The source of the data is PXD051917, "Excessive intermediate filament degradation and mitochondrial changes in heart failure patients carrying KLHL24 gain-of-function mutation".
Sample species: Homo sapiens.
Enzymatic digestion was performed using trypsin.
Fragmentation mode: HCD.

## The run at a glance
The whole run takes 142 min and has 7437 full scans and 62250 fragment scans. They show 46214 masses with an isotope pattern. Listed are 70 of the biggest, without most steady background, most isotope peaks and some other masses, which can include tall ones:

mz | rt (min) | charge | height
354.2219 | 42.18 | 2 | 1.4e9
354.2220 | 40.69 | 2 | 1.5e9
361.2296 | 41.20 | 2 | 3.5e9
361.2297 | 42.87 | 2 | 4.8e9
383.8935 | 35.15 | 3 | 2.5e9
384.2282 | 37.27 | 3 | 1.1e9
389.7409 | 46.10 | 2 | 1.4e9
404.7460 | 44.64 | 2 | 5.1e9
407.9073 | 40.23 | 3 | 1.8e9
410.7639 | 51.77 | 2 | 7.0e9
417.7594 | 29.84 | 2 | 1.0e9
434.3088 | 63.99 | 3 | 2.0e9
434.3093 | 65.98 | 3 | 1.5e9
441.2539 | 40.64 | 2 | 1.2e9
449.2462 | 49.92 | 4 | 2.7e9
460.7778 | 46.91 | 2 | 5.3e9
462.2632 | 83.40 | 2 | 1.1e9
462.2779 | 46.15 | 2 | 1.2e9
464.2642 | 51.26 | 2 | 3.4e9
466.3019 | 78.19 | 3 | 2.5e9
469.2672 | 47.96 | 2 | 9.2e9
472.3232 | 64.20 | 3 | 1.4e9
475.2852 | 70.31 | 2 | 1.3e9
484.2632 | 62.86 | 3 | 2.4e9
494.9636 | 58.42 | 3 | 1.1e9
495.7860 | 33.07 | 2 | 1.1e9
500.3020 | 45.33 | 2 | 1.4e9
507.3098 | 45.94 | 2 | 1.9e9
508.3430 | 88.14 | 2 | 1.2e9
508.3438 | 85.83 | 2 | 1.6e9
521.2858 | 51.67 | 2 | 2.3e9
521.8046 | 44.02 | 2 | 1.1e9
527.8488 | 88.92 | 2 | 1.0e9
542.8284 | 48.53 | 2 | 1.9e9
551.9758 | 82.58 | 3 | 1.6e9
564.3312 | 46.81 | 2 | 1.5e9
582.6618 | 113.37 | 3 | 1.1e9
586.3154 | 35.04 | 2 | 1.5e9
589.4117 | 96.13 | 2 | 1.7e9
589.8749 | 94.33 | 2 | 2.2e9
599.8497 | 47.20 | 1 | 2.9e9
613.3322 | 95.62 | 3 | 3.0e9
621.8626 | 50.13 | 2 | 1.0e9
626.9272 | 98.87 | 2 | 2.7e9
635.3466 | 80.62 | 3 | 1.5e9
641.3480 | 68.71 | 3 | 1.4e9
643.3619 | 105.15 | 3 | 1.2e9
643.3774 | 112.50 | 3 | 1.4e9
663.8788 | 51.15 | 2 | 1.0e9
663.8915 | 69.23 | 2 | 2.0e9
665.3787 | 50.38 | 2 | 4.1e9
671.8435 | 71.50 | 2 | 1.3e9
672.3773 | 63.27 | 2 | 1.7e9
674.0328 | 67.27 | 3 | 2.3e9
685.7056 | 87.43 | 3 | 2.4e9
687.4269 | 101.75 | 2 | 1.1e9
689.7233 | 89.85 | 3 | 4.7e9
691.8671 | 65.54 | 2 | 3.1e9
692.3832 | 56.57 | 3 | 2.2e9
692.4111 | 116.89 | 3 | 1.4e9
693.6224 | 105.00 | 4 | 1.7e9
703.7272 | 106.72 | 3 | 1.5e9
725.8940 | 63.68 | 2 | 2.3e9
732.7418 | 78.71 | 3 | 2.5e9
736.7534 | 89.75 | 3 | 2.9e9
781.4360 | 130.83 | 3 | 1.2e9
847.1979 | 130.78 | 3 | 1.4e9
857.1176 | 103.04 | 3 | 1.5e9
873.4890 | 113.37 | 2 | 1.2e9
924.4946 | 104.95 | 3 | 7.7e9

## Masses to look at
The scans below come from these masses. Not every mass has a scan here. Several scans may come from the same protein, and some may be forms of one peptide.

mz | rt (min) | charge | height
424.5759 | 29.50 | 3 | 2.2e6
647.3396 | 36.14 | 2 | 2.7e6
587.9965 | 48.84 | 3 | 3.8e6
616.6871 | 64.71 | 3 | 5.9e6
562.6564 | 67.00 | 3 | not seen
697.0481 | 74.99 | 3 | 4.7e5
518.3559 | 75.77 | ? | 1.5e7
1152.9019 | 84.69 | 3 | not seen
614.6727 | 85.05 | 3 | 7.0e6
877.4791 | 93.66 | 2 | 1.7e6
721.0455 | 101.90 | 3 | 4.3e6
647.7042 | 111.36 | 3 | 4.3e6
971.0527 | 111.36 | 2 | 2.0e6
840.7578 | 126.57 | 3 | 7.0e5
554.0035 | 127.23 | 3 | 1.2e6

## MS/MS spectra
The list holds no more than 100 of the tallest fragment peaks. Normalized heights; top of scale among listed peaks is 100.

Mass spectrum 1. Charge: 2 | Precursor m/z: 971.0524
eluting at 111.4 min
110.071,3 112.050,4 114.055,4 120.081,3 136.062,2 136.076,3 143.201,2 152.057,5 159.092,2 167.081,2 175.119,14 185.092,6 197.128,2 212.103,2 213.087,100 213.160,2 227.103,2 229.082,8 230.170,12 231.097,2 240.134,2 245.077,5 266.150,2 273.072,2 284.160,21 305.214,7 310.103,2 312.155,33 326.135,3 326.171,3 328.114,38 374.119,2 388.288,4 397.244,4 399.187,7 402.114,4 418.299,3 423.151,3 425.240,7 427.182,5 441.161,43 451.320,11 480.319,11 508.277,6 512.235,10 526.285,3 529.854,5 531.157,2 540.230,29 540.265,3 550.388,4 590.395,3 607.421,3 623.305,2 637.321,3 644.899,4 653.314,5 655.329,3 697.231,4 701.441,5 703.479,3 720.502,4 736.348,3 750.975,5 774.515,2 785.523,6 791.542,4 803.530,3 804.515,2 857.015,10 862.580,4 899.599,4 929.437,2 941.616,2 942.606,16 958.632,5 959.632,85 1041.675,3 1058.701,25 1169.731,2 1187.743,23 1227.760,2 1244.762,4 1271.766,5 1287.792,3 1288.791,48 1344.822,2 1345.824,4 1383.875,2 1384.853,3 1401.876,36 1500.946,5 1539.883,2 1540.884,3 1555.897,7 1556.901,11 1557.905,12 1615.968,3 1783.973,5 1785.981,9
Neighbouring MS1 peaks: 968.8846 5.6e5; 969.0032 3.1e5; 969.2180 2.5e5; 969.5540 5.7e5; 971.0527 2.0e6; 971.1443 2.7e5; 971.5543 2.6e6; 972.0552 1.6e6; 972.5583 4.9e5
Suggested sequence: (ac)-ADPDVLTEVPAALK(tmtpro)R
Estimated confidence: 99%
Peak annotations:
114.055 b1
175.119 y1
185.092 int. DP-28
197.128 int. VP
213.087 int. DP
213.160 int. VL
229.082 b2
231.097 int. TE
240.134 int. PAA
305.214 intact tag
312.155 int. PDV
326.135 b3
326.171 int. EVP
328.114 int. DPD
423.151 b4-18
425.240 int. PDVL
427.182 int. DPDV
441.161 b4
512.235 a5
526.285 int. PDVLT
529.854 y7(2+)
540.230 b5
590.395 y2-17
607.421 y2
644.899 y9(2+)
653.314 b6
655.329 int. PDVLTE
701.441 y10(2+)
703.479 y3-17
720.502 y3
736.348 b7-18
750.975 y11(2+)
774.515 y4-17
785.523 int. PAALK(tmtpro)
791.542 y4
857.015 y13(2+)
862.580 y5
942.606 y6-17
959.632 y6
1041.675 y7-17
1058.701 y7
1169.731 y8-18
1187.743 y8
1271.766 y9-17
1288.791 y9
1383.875 y10-18
1384.853 y10-17
1401.876 y10
1500.946 y11
1615.968 y12

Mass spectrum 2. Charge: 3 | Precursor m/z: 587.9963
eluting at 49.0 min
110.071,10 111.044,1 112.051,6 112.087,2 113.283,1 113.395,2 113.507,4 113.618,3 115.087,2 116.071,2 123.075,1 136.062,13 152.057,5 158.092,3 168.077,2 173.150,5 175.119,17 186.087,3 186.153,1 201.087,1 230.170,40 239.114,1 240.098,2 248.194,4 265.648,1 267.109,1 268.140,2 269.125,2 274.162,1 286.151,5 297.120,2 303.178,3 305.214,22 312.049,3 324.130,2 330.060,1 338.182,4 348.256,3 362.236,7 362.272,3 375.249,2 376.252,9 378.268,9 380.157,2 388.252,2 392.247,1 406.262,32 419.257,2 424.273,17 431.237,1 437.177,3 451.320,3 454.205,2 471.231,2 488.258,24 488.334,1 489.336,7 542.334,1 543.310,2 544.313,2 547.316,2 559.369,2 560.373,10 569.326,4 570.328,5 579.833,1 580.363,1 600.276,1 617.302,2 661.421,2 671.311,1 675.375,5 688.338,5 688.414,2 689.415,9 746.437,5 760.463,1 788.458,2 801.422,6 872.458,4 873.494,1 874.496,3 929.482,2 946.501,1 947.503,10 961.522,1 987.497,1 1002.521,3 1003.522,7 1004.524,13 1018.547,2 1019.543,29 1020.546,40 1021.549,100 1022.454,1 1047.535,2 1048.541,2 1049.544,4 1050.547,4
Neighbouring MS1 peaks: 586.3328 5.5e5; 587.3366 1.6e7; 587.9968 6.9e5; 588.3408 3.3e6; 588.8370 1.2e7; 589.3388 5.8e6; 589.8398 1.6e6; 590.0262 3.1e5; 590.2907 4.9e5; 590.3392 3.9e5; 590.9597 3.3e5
Suggested sequence: (tmtpro)-NQQIHEQEK(tmtpro)
Estimated confidence: 90%
Peak annotations:
110.071 imm H
305.214 intact tag
419.257 b1
451.320 y1
544.313 y6(2+)
547.316 b2
580.363 y2
675.375 b3
760.463 a4
788.458 b4

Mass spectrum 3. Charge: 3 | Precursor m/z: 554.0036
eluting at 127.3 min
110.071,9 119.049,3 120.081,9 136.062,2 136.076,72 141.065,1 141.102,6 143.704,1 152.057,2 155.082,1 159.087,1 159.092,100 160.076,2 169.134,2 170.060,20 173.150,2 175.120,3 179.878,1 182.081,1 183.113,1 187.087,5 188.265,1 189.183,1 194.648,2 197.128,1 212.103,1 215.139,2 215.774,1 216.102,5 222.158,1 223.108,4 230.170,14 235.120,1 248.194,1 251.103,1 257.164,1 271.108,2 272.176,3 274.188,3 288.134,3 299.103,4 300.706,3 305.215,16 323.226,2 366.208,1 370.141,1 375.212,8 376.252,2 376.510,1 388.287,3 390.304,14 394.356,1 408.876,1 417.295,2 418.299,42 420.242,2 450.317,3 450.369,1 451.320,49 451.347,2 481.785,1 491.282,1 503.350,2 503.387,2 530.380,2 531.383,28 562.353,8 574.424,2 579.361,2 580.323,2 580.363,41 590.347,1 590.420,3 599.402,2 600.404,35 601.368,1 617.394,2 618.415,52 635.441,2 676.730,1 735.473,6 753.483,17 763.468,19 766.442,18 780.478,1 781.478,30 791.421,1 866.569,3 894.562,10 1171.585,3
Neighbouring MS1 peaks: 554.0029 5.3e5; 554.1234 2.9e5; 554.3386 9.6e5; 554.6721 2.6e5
Suggested sequence: (tmtpro)-IISYLWEK(tmtpro)
Estimated confidence: 99%
Peak annotations:
136.076 imm Y
159.092 imm W
223.108 int. SY-28
251.103 int. SY
305.215 intact tag
375.212 y3-17(2+)
390.304 a1
418.299 b1
451.320 y1
503.387 a2
531.383 b2
562.353 y2-18
580.363 y2
590.420 a3
600.404 b3-18
618.415 b3
753.483 a4
763.468 b4-18
766.442 y3
781.478 b4
866.569 a5
894.562 b5

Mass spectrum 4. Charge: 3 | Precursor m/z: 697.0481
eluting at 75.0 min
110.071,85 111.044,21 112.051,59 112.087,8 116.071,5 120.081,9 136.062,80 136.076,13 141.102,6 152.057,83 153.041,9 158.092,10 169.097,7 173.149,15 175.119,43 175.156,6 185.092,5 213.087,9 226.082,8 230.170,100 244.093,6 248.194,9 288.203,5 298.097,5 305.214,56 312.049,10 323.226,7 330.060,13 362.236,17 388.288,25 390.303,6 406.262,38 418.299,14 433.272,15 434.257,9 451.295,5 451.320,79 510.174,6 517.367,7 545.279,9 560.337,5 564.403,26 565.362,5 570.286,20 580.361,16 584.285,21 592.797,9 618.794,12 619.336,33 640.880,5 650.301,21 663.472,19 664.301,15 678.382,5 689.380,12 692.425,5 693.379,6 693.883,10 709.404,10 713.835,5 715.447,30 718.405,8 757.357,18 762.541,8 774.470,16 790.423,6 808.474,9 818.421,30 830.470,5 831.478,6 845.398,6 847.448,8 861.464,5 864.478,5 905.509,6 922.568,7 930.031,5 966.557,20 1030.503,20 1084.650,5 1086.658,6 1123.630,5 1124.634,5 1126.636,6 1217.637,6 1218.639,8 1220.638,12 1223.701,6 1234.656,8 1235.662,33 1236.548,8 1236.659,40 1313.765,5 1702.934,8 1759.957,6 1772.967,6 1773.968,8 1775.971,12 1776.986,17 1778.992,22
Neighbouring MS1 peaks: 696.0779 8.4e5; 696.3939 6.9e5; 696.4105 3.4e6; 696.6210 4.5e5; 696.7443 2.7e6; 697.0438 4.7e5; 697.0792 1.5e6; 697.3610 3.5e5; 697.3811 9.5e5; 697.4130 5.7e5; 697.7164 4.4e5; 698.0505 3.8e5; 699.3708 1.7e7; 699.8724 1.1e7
Suggested sequence: (tmtpro)-TPGEEPDHC(cam)VVIK(tmtpro)
Estimated confidence: 99%
Peak annotations:
110.071 imm H
305.214 intact tag
406.262 b1
451.320 y1
510.174 int. PDHC(cam)
560.337 b3
564.403 y2
584.285 b8(2+)
663.472 y3
664.301 b9(2+)
689.380 b4
713.835 b10(2+)
762.541 y4
790.423 a5
818.421 b5
922.568 y5
1030.503 b7

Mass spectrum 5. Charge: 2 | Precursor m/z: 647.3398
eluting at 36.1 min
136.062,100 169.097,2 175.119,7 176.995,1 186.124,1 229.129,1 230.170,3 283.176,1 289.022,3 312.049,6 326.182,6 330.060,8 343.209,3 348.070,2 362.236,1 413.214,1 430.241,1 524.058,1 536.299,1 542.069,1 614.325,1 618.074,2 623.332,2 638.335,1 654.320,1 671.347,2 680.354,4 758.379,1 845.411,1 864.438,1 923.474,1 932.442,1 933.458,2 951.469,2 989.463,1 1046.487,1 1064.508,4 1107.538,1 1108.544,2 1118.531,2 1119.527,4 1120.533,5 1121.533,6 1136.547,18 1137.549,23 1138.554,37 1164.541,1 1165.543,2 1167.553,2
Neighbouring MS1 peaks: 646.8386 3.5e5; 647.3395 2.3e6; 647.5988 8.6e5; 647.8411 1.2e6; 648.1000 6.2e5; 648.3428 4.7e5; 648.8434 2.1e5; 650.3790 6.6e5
Suggested sequence: (tmtpro)-GSSSGPSSPAR
Estimated confidence: 90%
Peak annotations:
175.119 y1
229.129 y2-17
326.182 y3-17
343.209 y3
362.236 b1
413.214 y4-17
430.241 y4
536.299 b3
614.325 y6
623.332 b4
638.335 p-18(2+)
654.320 y7-17
671.347 y7
680.354 b5
758.379 y8
845.411 y9
864.438 b7
923.474 a8
932.442 y10
933.458 b8-18
951.469 b8

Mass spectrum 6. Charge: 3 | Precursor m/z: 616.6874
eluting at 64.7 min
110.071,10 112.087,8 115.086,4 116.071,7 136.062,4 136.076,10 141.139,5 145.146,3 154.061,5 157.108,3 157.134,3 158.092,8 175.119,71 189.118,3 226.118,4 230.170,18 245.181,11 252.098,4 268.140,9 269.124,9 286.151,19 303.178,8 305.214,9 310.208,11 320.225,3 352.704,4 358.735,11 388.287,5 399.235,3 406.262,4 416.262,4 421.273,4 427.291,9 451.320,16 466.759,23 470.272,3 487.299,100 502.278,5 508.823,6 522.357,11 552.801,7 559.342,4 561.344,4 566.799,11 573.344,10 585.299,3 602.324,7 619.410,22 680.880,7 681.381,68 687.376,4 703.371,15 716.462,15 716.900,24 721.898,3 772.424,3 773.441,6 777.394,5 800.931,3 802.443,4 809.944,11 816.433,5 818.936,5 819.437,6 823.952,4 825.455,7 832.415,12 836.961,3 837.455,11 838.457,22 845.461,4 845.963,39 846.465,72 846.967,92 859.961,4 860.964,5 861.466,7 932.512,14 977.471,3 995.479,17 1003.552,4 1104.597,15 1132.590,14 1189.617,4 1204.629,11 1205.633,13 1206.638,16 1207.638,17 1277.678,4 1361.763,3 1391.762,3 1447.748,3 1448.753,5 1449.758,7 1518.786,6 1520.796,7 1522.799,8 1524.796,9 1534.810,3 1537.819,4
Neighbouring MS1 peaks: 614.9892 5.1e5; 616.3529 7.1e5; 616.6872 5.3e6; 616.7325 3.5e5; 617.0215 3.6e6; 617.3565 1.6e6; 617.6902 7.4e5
Suggested sequence: (tmtpro)-RNEIDAEPPAK(tmtpro)
Estimated confidence: 90%
Peak annotations:
112.087 imm R-17
305.214 intact tag
310.208 y3(2+)
352.704 b3(2+)
358.735 y4(2+)
451.320 y1
466.759 b5(2+)
502.278 b6(2+)
522.357 y2
566.799 b7(2+)
619.410 y3
687.376 b3-17
716.462 y4
932.512 b5
1003.552 b6
1104.597 a7
1132.590 b7

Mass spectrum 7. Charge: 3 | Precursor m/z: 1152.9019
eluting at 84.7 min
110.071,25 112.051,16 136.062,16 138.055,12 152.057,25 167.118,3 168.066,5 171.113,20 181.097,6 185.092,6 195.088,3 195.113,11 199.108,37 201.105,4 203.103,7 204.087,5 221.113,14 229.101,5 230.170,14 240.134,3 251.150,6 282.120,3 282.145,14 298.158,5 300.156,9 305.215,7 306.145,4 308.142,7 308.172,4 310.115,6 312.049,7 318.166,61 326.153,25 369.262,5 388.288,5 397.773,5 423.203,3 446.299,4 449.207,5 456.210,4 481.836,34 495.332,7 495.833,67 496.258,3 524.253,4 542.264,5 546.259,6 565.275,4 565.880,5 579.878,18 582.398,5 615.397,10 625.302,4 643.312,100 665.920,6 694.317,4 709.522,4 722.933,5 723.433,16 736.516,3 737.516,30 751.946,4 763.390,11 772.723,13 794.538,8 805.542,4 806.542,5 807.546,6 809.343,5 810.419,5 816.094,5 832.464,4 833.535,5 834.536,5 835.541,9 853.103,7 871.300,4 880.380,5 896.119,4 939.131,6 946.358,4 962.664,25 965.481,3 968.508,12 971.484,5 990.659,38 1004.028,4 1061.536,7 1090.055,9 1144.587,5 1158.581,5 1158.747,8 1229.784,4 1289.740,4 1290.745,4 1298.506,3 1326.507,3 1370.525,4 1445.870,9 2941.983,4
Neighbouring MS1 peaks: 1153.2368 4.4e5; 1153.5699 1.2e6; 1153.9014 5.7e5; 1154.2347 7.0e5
Suggested sequence: (tmtpro)-K(tmtpro)GPVPAATN(deam)GC(cam)TGDANGHLQEEPPMPTT
Estimated confidence: 99%
Peak annotations:
110.071 imm H
167.118 int. PP-28
171.113 int. PT-28
181.097 int. PT-18
195.088 int. GH
195.113 int. PP
199.108 int. PT
201.105 int. PM-28
203.103 y2-18
221.113 y2
229.101 int. PM
240.134 int. PAA
251.150 int. HL
300.156 y3-18
305.215 intact tag
308.172 int. GHL
318.166 y3
326.153 int. PPM
369.262 b1(2+)
397.773 b2(2+)
423.203 int. PPMP
446.299 b3(2+)
449.207 y4
456.210 int. PAATN(deam)
495.833 b4(2+)
524.253 int. PPMPT
546.259 y5
579.878 b6(2+)
615.397 b7(2+)
625.302 y6-18
643.312 y6
665.920 b8(2+)
709.522 a1
723.433 b9(2+)
737.516 b1
751.946 b10(2+)
794.538 b2
962.664 a4
968.508 b14(2+)
990.659 b4
1004.028 b15(2+)
1158.747 b6
1229.784 b7
1445.870 b9

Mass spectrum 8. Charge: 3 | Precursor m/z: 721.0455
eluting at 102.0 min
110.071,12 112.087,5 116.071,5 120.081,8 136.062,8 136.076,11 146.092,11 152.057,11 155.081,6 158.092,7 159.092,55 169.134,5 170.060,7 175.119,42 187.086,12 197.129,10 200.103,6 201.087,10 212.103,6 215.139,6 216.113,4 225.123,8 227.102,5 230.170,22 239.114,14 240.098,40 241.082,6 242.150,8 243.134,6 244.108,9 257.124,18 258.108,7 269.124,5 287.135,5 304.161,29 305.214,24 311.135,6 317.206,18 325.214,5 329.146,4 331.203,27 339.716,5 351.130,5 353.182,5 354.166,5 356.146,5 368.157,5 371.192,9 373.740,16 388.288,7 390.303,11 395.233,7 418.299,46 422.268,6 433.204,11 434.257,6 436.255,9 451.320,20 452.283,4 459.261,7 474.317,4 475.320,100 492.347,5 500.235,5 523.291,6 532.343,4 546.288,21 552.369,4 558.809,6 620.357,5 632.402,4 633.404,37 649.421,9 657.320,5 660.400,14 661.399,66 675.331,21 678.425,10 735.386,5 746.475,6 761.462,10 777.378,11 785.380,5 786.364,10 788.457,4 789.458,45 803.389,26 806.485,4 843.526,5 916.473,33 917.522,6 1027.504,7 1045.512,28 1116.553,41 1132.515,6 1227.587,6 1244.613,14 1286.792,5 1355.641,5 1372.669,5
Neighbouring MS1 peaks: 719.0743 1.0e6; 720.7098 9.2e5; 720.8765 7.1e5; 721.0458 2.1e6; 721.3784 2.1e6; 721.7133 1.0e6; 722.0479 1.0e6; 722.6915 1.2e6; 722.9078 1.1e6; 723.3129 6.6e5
Suggested sequence: (tmtpro)-LGWQQQAELQELEER
Estimated confidence: 99%
Peak annotations:
112.087 imm R-17
158.092 y1-17
159.092 imm W
175.119 y1
200.103 int. QA
201.087 int. AE
215.139 int. EL-28
216.113 int. GW-28
225.123 int. EL-18
240.098 int. QE-18
242.150 int. LQ
243.134 int. EL
244.108 int. GW
257.124 int. QQ
258.108 int. QE
287.135 y2-17
304.161 y2
305.214 intact tag
311.135 int. QAE-18
329.146 int. QAE
353.182 int. ELQ-18
371.192 int. ELQ
390.303 a1
418.299 b1
433.204 y3
475.320 b2
500.235 int. ELQE
546.288 y4
633.404 a3
657.320 y5-18
661.399 b3
675.331 y5
761.462 a4
785.380 y6-18
786.364 y6-17
789.458 b4
803.389 y6
916.473 y7
917.522 b5
1027.504 y8-18
1045.512 y8
1116.553 y9
1227.587 y10-17
1244.613 y10
1355.641 y11-17
1372.669 y11

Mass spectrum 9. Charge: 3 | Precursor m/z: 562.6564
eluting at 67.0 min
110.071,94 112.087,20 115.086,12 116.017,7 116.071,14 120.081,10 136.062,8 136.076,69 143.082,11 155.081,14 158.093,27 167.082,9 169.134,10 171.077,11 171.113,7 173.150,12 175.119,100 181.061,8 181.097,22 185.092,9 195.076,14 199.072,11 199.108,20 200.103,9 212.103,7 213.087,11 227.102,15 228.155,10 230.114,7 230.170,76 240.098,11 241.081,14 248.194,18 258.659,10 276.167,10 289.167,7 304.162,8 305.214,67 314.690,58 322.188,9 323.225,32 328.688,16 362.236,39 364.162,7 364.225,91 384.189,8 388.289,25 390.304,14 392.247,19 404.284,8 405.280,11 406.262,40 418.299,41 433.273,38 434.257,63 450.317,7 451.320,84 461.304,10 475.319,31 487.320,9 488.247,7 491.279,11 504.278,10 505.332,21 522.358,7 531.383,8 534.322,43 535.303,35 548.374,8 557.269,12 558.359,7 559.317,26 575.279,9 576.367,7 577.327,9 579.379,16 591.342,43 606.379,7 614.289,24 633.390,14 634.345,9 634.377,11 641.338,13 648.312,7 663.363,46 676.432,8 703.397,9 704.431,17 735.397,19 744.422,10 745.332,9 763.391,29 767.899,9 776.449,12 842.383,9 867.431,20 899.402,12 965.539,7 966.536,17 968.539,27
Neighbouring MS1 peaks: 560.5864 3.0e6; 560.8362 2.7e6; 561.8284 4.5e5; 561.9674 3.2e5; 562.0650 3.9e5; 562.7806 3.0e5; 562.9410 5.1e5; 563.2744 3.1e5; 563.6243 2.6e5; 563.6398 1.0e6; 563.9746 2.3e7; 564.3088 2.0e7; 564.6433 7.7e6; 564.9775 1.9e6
Suggested sequence: (tmtpro)-TQELETTQK(tmtpro)
Estimated confidence: 65%
Other contenders: something else, probability 35%
Peak annotations:
305.214 intact tag
406.262 b1
451.320 y1
534.322 b2
579.379 y2
663.363 b3
776.449 b4

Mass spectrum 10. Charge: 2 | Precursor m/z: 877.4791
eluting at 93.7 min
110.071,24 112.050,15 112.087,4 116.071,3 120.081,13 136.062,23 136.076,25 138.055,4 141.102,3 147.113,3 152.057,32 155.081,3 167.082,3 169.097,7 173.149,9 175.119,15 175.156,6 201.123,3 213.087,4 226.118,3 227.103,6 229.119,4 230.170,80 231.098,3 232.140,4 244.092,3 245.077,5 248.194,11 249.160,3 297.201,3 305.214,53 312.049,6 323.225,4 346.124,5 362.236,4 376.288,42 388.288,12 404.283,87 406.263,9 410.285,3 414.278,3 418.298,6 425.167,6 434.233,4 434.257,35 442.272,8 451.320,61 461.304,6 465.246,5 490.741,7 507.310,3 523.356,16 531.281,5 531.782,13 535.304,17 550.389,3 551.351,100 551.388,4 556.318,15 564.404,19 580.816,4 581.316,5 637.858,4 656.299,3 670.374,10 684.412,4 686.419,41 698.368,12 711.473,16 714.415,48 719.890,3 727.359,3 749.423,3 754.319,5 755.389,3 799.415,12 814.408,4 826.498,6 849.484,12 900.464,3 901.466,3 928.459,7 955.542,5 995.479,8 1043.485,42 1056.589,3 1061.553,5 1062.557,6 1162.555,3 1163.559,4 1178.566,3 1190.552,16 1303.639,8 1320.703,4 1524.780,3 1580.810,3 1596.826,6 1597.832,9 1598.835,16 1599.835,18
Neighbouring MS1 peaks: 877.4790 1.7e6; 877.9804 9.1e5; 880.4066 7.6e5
Suggested sequence: (tmtpro)-ETYTEDFIK(tmtpro)
Estimated confidence: 99%
Peak annotations:
120.081 imm F
136.076 imm Y
305.214 intact tag
346.124 int. TED
406.263 a1
434.257 b1
451.320 y1
507.310 a2
535.304 b2
564.404 y2
670.374 a3
698.368 b3
711.473 y3
799.415 b4
826.498 y4
900.464 a5
901.466 a5 iso1
928.459 b5
955.542 y5
1043.485 b6
1056.589 y6
1162.555 a7
1163.559 a7 iso1
1190.552 b7
1303.639 b8
1320.703 y8

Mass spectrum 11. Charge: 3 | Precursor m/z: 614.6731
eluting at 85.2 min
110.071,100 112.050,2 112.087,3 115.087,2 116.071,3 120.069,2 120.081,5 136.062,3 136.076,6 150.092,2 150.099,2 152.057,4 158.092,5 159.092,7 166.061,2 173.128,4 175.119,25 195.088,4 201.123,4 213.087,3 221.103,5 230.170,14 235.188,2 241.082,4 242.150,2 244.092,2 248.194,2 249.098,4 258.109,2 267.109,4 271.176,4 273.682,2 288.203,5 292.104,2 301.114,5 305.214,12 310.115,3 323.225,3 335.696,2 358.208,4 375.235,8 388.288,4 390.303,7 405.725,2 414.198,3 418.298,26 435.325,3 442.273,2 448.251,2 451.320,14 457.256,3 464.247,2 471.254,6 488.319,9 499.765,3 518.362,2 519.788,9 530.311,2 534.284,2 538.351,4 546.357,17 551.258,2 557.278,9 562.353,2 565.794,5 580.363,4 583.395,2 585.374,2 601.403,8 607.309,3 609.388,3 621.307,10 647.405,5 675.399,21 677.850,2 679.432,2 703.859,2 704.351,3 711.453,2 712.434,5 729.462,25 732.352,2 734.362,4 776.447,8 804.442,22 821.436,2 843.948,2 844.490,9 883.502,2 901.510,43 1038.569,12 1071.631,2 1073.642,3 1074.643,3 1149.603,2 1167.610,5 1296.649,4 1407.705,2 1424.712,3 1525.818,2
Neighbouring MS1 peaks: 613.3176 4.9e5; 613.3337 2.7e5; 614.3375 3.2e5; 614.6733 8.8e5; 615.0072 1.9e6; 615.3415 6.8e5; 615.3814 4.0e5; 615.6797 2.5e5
Suggested sequence: (tmtpro)-LQEEHGDQLLSIR
Estimated confidence: 99%
Peak annotations:
110.071 imm H
112.087 imm R-17
158.092 y1-17
173.128 int. LS-28
175.119 y1
195.088 int. HG
201.123 int. LS
242.150 int. QL
244.092 int. DQ
249.098 int. EH-18
258.109 int. QE
267.109 int. EH
271.176 y2-17
288.203 y2
301.114 int. GDQ
305.214 intact tag
310.115 int. HGD
358.208 y3-17
375.235 y3
390.303 a1
414.198 int. GDQL
418.298 b1
471.254 b5(2+)
488.319 y4
499.765 b6(2+)
518.362 a2
519.788 y9(2+)
546.357 b2
557.278 b7(2+)
583.395 y5-18
601.403 y5
621.307 b8(2+)
647.405 a3
675.399 b3
677.850 b9(2+)
703.859 y12-18(2+)
704.351 y12-17(2+)
711.453 y6-18
712.434 y6-17
729.462 y6
776.447 a4
804.442 b4
844.490 y7
883.502 y8-18
901.510 y8
1038.569 y9
1149.603 y10-18
1167.610 y10
1296.649 y11
1424.712 y12

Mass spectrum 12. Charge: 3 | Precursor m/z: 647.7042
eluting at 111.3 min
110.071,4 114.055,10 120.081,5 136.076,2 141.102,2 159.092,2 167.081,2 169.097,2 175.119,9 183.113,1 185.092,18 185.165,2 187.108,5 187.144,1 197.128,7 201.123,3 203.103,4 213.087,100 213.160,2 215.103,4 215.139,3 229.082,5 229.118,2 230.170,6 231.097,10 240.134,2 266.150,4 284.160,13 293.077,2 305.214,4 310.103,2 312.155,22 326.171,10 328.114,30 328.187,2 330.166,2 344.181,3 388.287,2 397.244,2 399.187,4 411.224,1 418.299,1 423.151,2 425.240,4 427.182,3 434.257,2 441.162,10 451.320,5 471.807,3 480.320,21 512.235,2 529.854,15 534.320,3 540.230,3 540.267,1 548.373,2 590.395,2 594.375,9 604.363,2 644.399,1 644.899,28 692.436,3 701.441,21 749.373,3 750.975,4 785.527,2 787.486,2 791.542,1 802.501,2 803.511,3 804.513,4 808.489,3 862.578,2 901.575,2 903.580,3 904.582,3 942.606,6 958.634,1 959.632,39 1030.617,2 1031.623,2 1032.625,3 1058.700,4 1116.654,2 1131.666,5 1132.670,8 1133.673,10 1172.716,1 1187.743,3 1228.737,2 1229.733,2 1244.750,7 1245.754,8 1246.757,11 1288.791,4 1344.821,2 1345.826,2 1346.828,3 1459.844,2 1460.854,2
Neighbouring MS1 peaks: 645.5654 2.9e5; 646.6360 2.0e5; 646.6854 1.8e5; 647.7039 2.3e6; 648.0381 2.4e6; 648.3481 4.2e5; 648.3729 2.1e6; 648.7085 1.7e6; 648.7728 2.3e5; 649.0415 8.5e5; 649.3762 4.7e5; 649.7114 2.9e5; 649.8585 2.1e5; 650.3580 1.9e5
The same neutral mass as scan 1, at another charge and at about the same time. Shared peaks include that scan's y6, y7, y7(2+), y8, y9, y9(2+), y10(2+) and y11(2+).
Suggested sequence: (ac)-ADPDVLTEVPAALK(tmtpro)R
Estimated confidence: 99%
Peak annotations:
114.055 b1
175.119 y1
229.082 b2
240.134 int. PAA
305.214 intact tag
312.155 int. PDV
326.171 int. EVP
328.114 int. DPD
328.187 int. DVL
330.166 int. TEV
344.181 int. LTE
423.151 b4-18
425.240 int. PDVL
427.182 int. DPDV
441.162 b4
471.807 y6-17(2+)
480.320 y6(2+)
512.235 a5
529.854 y7(2+)
540.230 b5
590.395 y2-17
594.375 y8(2+)
644.899 y9(2+)
692.436 y10-18(2+)
701.441 y10(2+)
750.975 y11(2+)
791.542 y4
808.489 y12(2+)
862.578 y5
942.606 y6-17
959.632 y6
1058.700 y7
1187.743 y8
1288.791 y9

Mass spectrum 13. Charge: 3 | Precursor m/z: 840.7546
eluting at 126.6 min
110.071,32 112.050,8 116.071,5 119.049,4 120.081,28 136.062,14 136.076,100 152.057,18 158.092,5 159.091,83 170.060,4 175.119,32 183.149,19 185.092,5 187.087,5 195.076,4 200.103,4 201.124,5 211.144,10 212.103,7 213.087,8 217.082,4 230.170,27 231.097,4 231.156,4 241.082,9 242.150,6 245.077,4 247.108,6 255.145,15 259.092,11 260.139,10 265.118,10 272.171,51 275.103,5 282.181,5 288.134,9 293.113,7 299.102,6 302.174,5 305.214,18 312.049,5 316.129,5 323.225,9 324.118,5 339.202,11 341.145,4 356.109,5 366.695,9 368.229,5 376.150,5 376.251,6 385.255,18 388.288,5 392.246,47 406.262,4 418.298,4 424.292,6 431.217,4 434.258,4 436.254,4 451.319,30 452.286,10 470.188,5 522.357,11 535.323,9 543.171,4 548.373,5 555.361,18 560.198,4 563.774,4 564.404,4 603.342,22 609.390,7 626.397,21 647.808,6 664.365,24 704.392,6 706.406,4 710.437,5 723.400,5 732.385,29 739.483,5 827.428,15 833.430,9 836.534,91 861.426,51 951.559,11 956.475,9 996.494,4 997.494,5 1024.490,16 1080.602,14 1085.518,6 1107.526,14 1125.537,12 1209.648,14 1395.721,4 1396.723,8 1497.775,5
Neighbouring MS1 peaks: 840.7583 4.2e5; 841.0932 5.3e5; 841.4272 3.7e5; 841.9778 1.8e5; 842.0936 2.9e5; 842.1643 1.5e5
Suggested sequence: (tmtpro)-SPNEEYTWEEDPLAGIIPR
Estimated confidence: 99%
Peak annotations:
136.076 imm Y
158.092 y1-17
159.091 imm W
175.119 y1
183.149 int. PL-28
185.092 int. DP-28
211.144 int. PL
212.103 int. PN
213.087 int. DP
217.082 int. ED-28
231.097 int. EE-28
241.082 int. EE-18
242.150 int. LAG
245.077 int. ED
247.108 int. YT-18
255.145 y2-17
259.092 int. EE
260.139 int. TW-28
265.118 int. YT
272.171 y2
275.103 int. EY-18
282.181 int. PLA
288.134 int. TW
293.113 int. EY
305.214 intact tag
316.129 int. WE
339.202 int. PLAG
341.145 int. PNE
368.229 y3-17
385.255 y3
392.246 b1
452.286 int. PLAGI
470.188 int. PNEE
555.361 y5
560.198 int. WEED
603.342 b3
626.397 y6
704.392 a4
732.385 b4
739.483 y7
833.430 a5
836.534 y8
861.426 b5
951.559 y9
996.494 a6
997.494 a6 iso1
1024.490 b6
1080.602 y10
1107.526 b7-18
1125.537 b7
1209.648 y11
1395.721 y12

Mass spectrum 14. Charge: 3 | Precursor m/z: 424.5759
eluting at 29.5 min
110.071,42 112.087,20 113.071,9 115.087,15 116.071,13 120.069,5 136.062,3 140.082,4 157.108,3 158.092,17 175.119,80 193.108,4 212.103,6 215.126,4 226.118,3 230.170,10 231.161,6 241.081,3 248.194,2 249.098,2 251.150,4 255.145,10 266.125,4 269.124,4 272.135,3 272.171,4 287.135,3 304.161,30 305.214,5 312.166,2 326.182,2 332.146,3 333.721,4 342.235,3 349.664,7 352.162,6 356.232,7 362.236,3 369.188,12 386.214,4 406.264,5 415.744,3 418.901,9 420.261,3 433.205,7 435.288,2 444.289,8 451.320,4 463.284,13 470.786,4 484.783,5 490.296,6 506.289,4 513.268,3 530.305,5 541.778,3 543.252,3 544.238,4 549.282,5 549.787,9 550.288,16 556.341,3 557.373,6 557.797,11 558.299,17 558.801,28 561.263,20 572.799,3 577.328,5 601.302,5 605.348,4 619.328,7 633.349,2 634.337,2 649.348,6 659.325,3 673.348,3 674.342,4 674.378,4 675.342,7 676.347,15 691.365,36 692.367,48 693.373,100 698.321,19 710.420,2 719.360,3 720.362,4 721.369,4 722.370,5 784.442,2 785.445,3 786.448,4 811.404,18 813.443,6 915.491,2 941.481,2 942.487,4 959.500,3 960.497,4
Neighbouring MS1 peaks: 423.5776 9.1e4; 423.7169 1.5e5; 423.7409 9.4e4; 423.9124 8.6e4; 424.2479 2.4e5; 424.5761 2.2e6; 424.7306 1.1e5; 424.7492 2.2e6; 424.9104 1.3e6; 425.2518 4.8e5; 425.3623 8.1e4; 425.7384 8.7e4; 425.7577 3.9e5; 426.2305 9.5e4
Suggested sequence: (tmtpro)-RLHQEER
Estimated confidence: 99%
Peak annotations:
110.071 imm H
112.087 imm R-17
157.108 y1-18
158.092 y1-17
175.119 y1
231.161 b1(2+)
287.135 y2-17
304.161 y2
305.214 intact tag
349.664 y5(2+)
356.232 b3(2+)
418.901 p-17(3+)
420.261 b4(2+)
433.205 y3
484.783 b5(2+)
543.252 y4-18
544.238 y4-17
557.373 b2-17
561.263 y4
698.321 y5
811.404 y6

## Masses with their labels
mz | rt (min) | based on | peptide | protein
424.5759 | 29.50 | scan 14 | (tmtpro)-RLHQEER | SEPTIN10
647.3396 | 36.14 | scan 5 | (tmtpro)-GSSSGPSSPAR | MTUS2
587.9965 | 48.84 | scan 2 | (tmtpro)-NQQIHEQEK(tmtpro) | MTUS2
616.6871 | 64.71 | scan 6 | (tmtpro)-RNEIDAEPPAK(tmtpro) | BRIX1
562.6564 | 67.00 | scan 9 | (tmtpro)-TQELETTQK(tmtpro) (uncertain) | KIF11, if the peptide is right
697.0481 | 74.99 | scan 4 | (tmtpro)-TPGEEPDHC(cam)VVIK(tmtpro) | ISYNA1
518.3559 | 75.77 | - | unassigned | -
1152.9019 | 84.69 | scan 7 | (tmtpro)-K(tmtpro)GPVPAATN(deam)GC(cam)TGDANGHLQEEPPMPTT | ISYNA1
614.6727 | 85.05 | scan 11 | (tmtpro)-LQEEHGDQLLSIR | MTUS2
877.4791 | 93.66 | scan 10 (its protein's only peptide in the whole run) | (tmtpro)-ETYTEDFIK(tmtpro) | MRPS9 (rests on one peptide)
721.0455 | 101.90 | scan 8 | (tmtpro)-LGWQQQAELQELEER | MTUS2
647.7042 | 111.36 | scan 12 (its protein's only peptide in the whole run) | (ac)-ADPDVLTEVPAALK(tmtpro)R | GTF2E1 (rests on one peptide)
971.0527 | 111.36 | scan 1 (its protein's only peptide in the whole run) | (ac)-ADPDVLTEVPAALK(tmtpro)R | GTF2E1 (rests on one peptide)
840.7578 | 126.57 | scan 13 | (tmtpro)-SPNEEYTWEEDPLAGIIPR | KIF11
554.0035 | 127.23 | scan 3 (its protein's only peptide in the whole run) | (tmtpro)-IISYLWEK(tmtpro) | KIAA0319L (rests on one peptide)

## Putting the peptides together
- Scans 2, 5, 8 and 11: 4 peptides of Microtubule-associated tumor suppressor candidate 2 (MTUS2, Q5JR59). These scans cover residues 1089-1103, 1115-1127, 1250-1258 and 1353-1363 of its 1369 residues.
- Scans 4 and 7: 2 peptides of Inositol-3-phosphate synthase 1 (ISYNA1, Q9NPH2). These scans cover residues 372-384 and 531-558 of its 558 residues.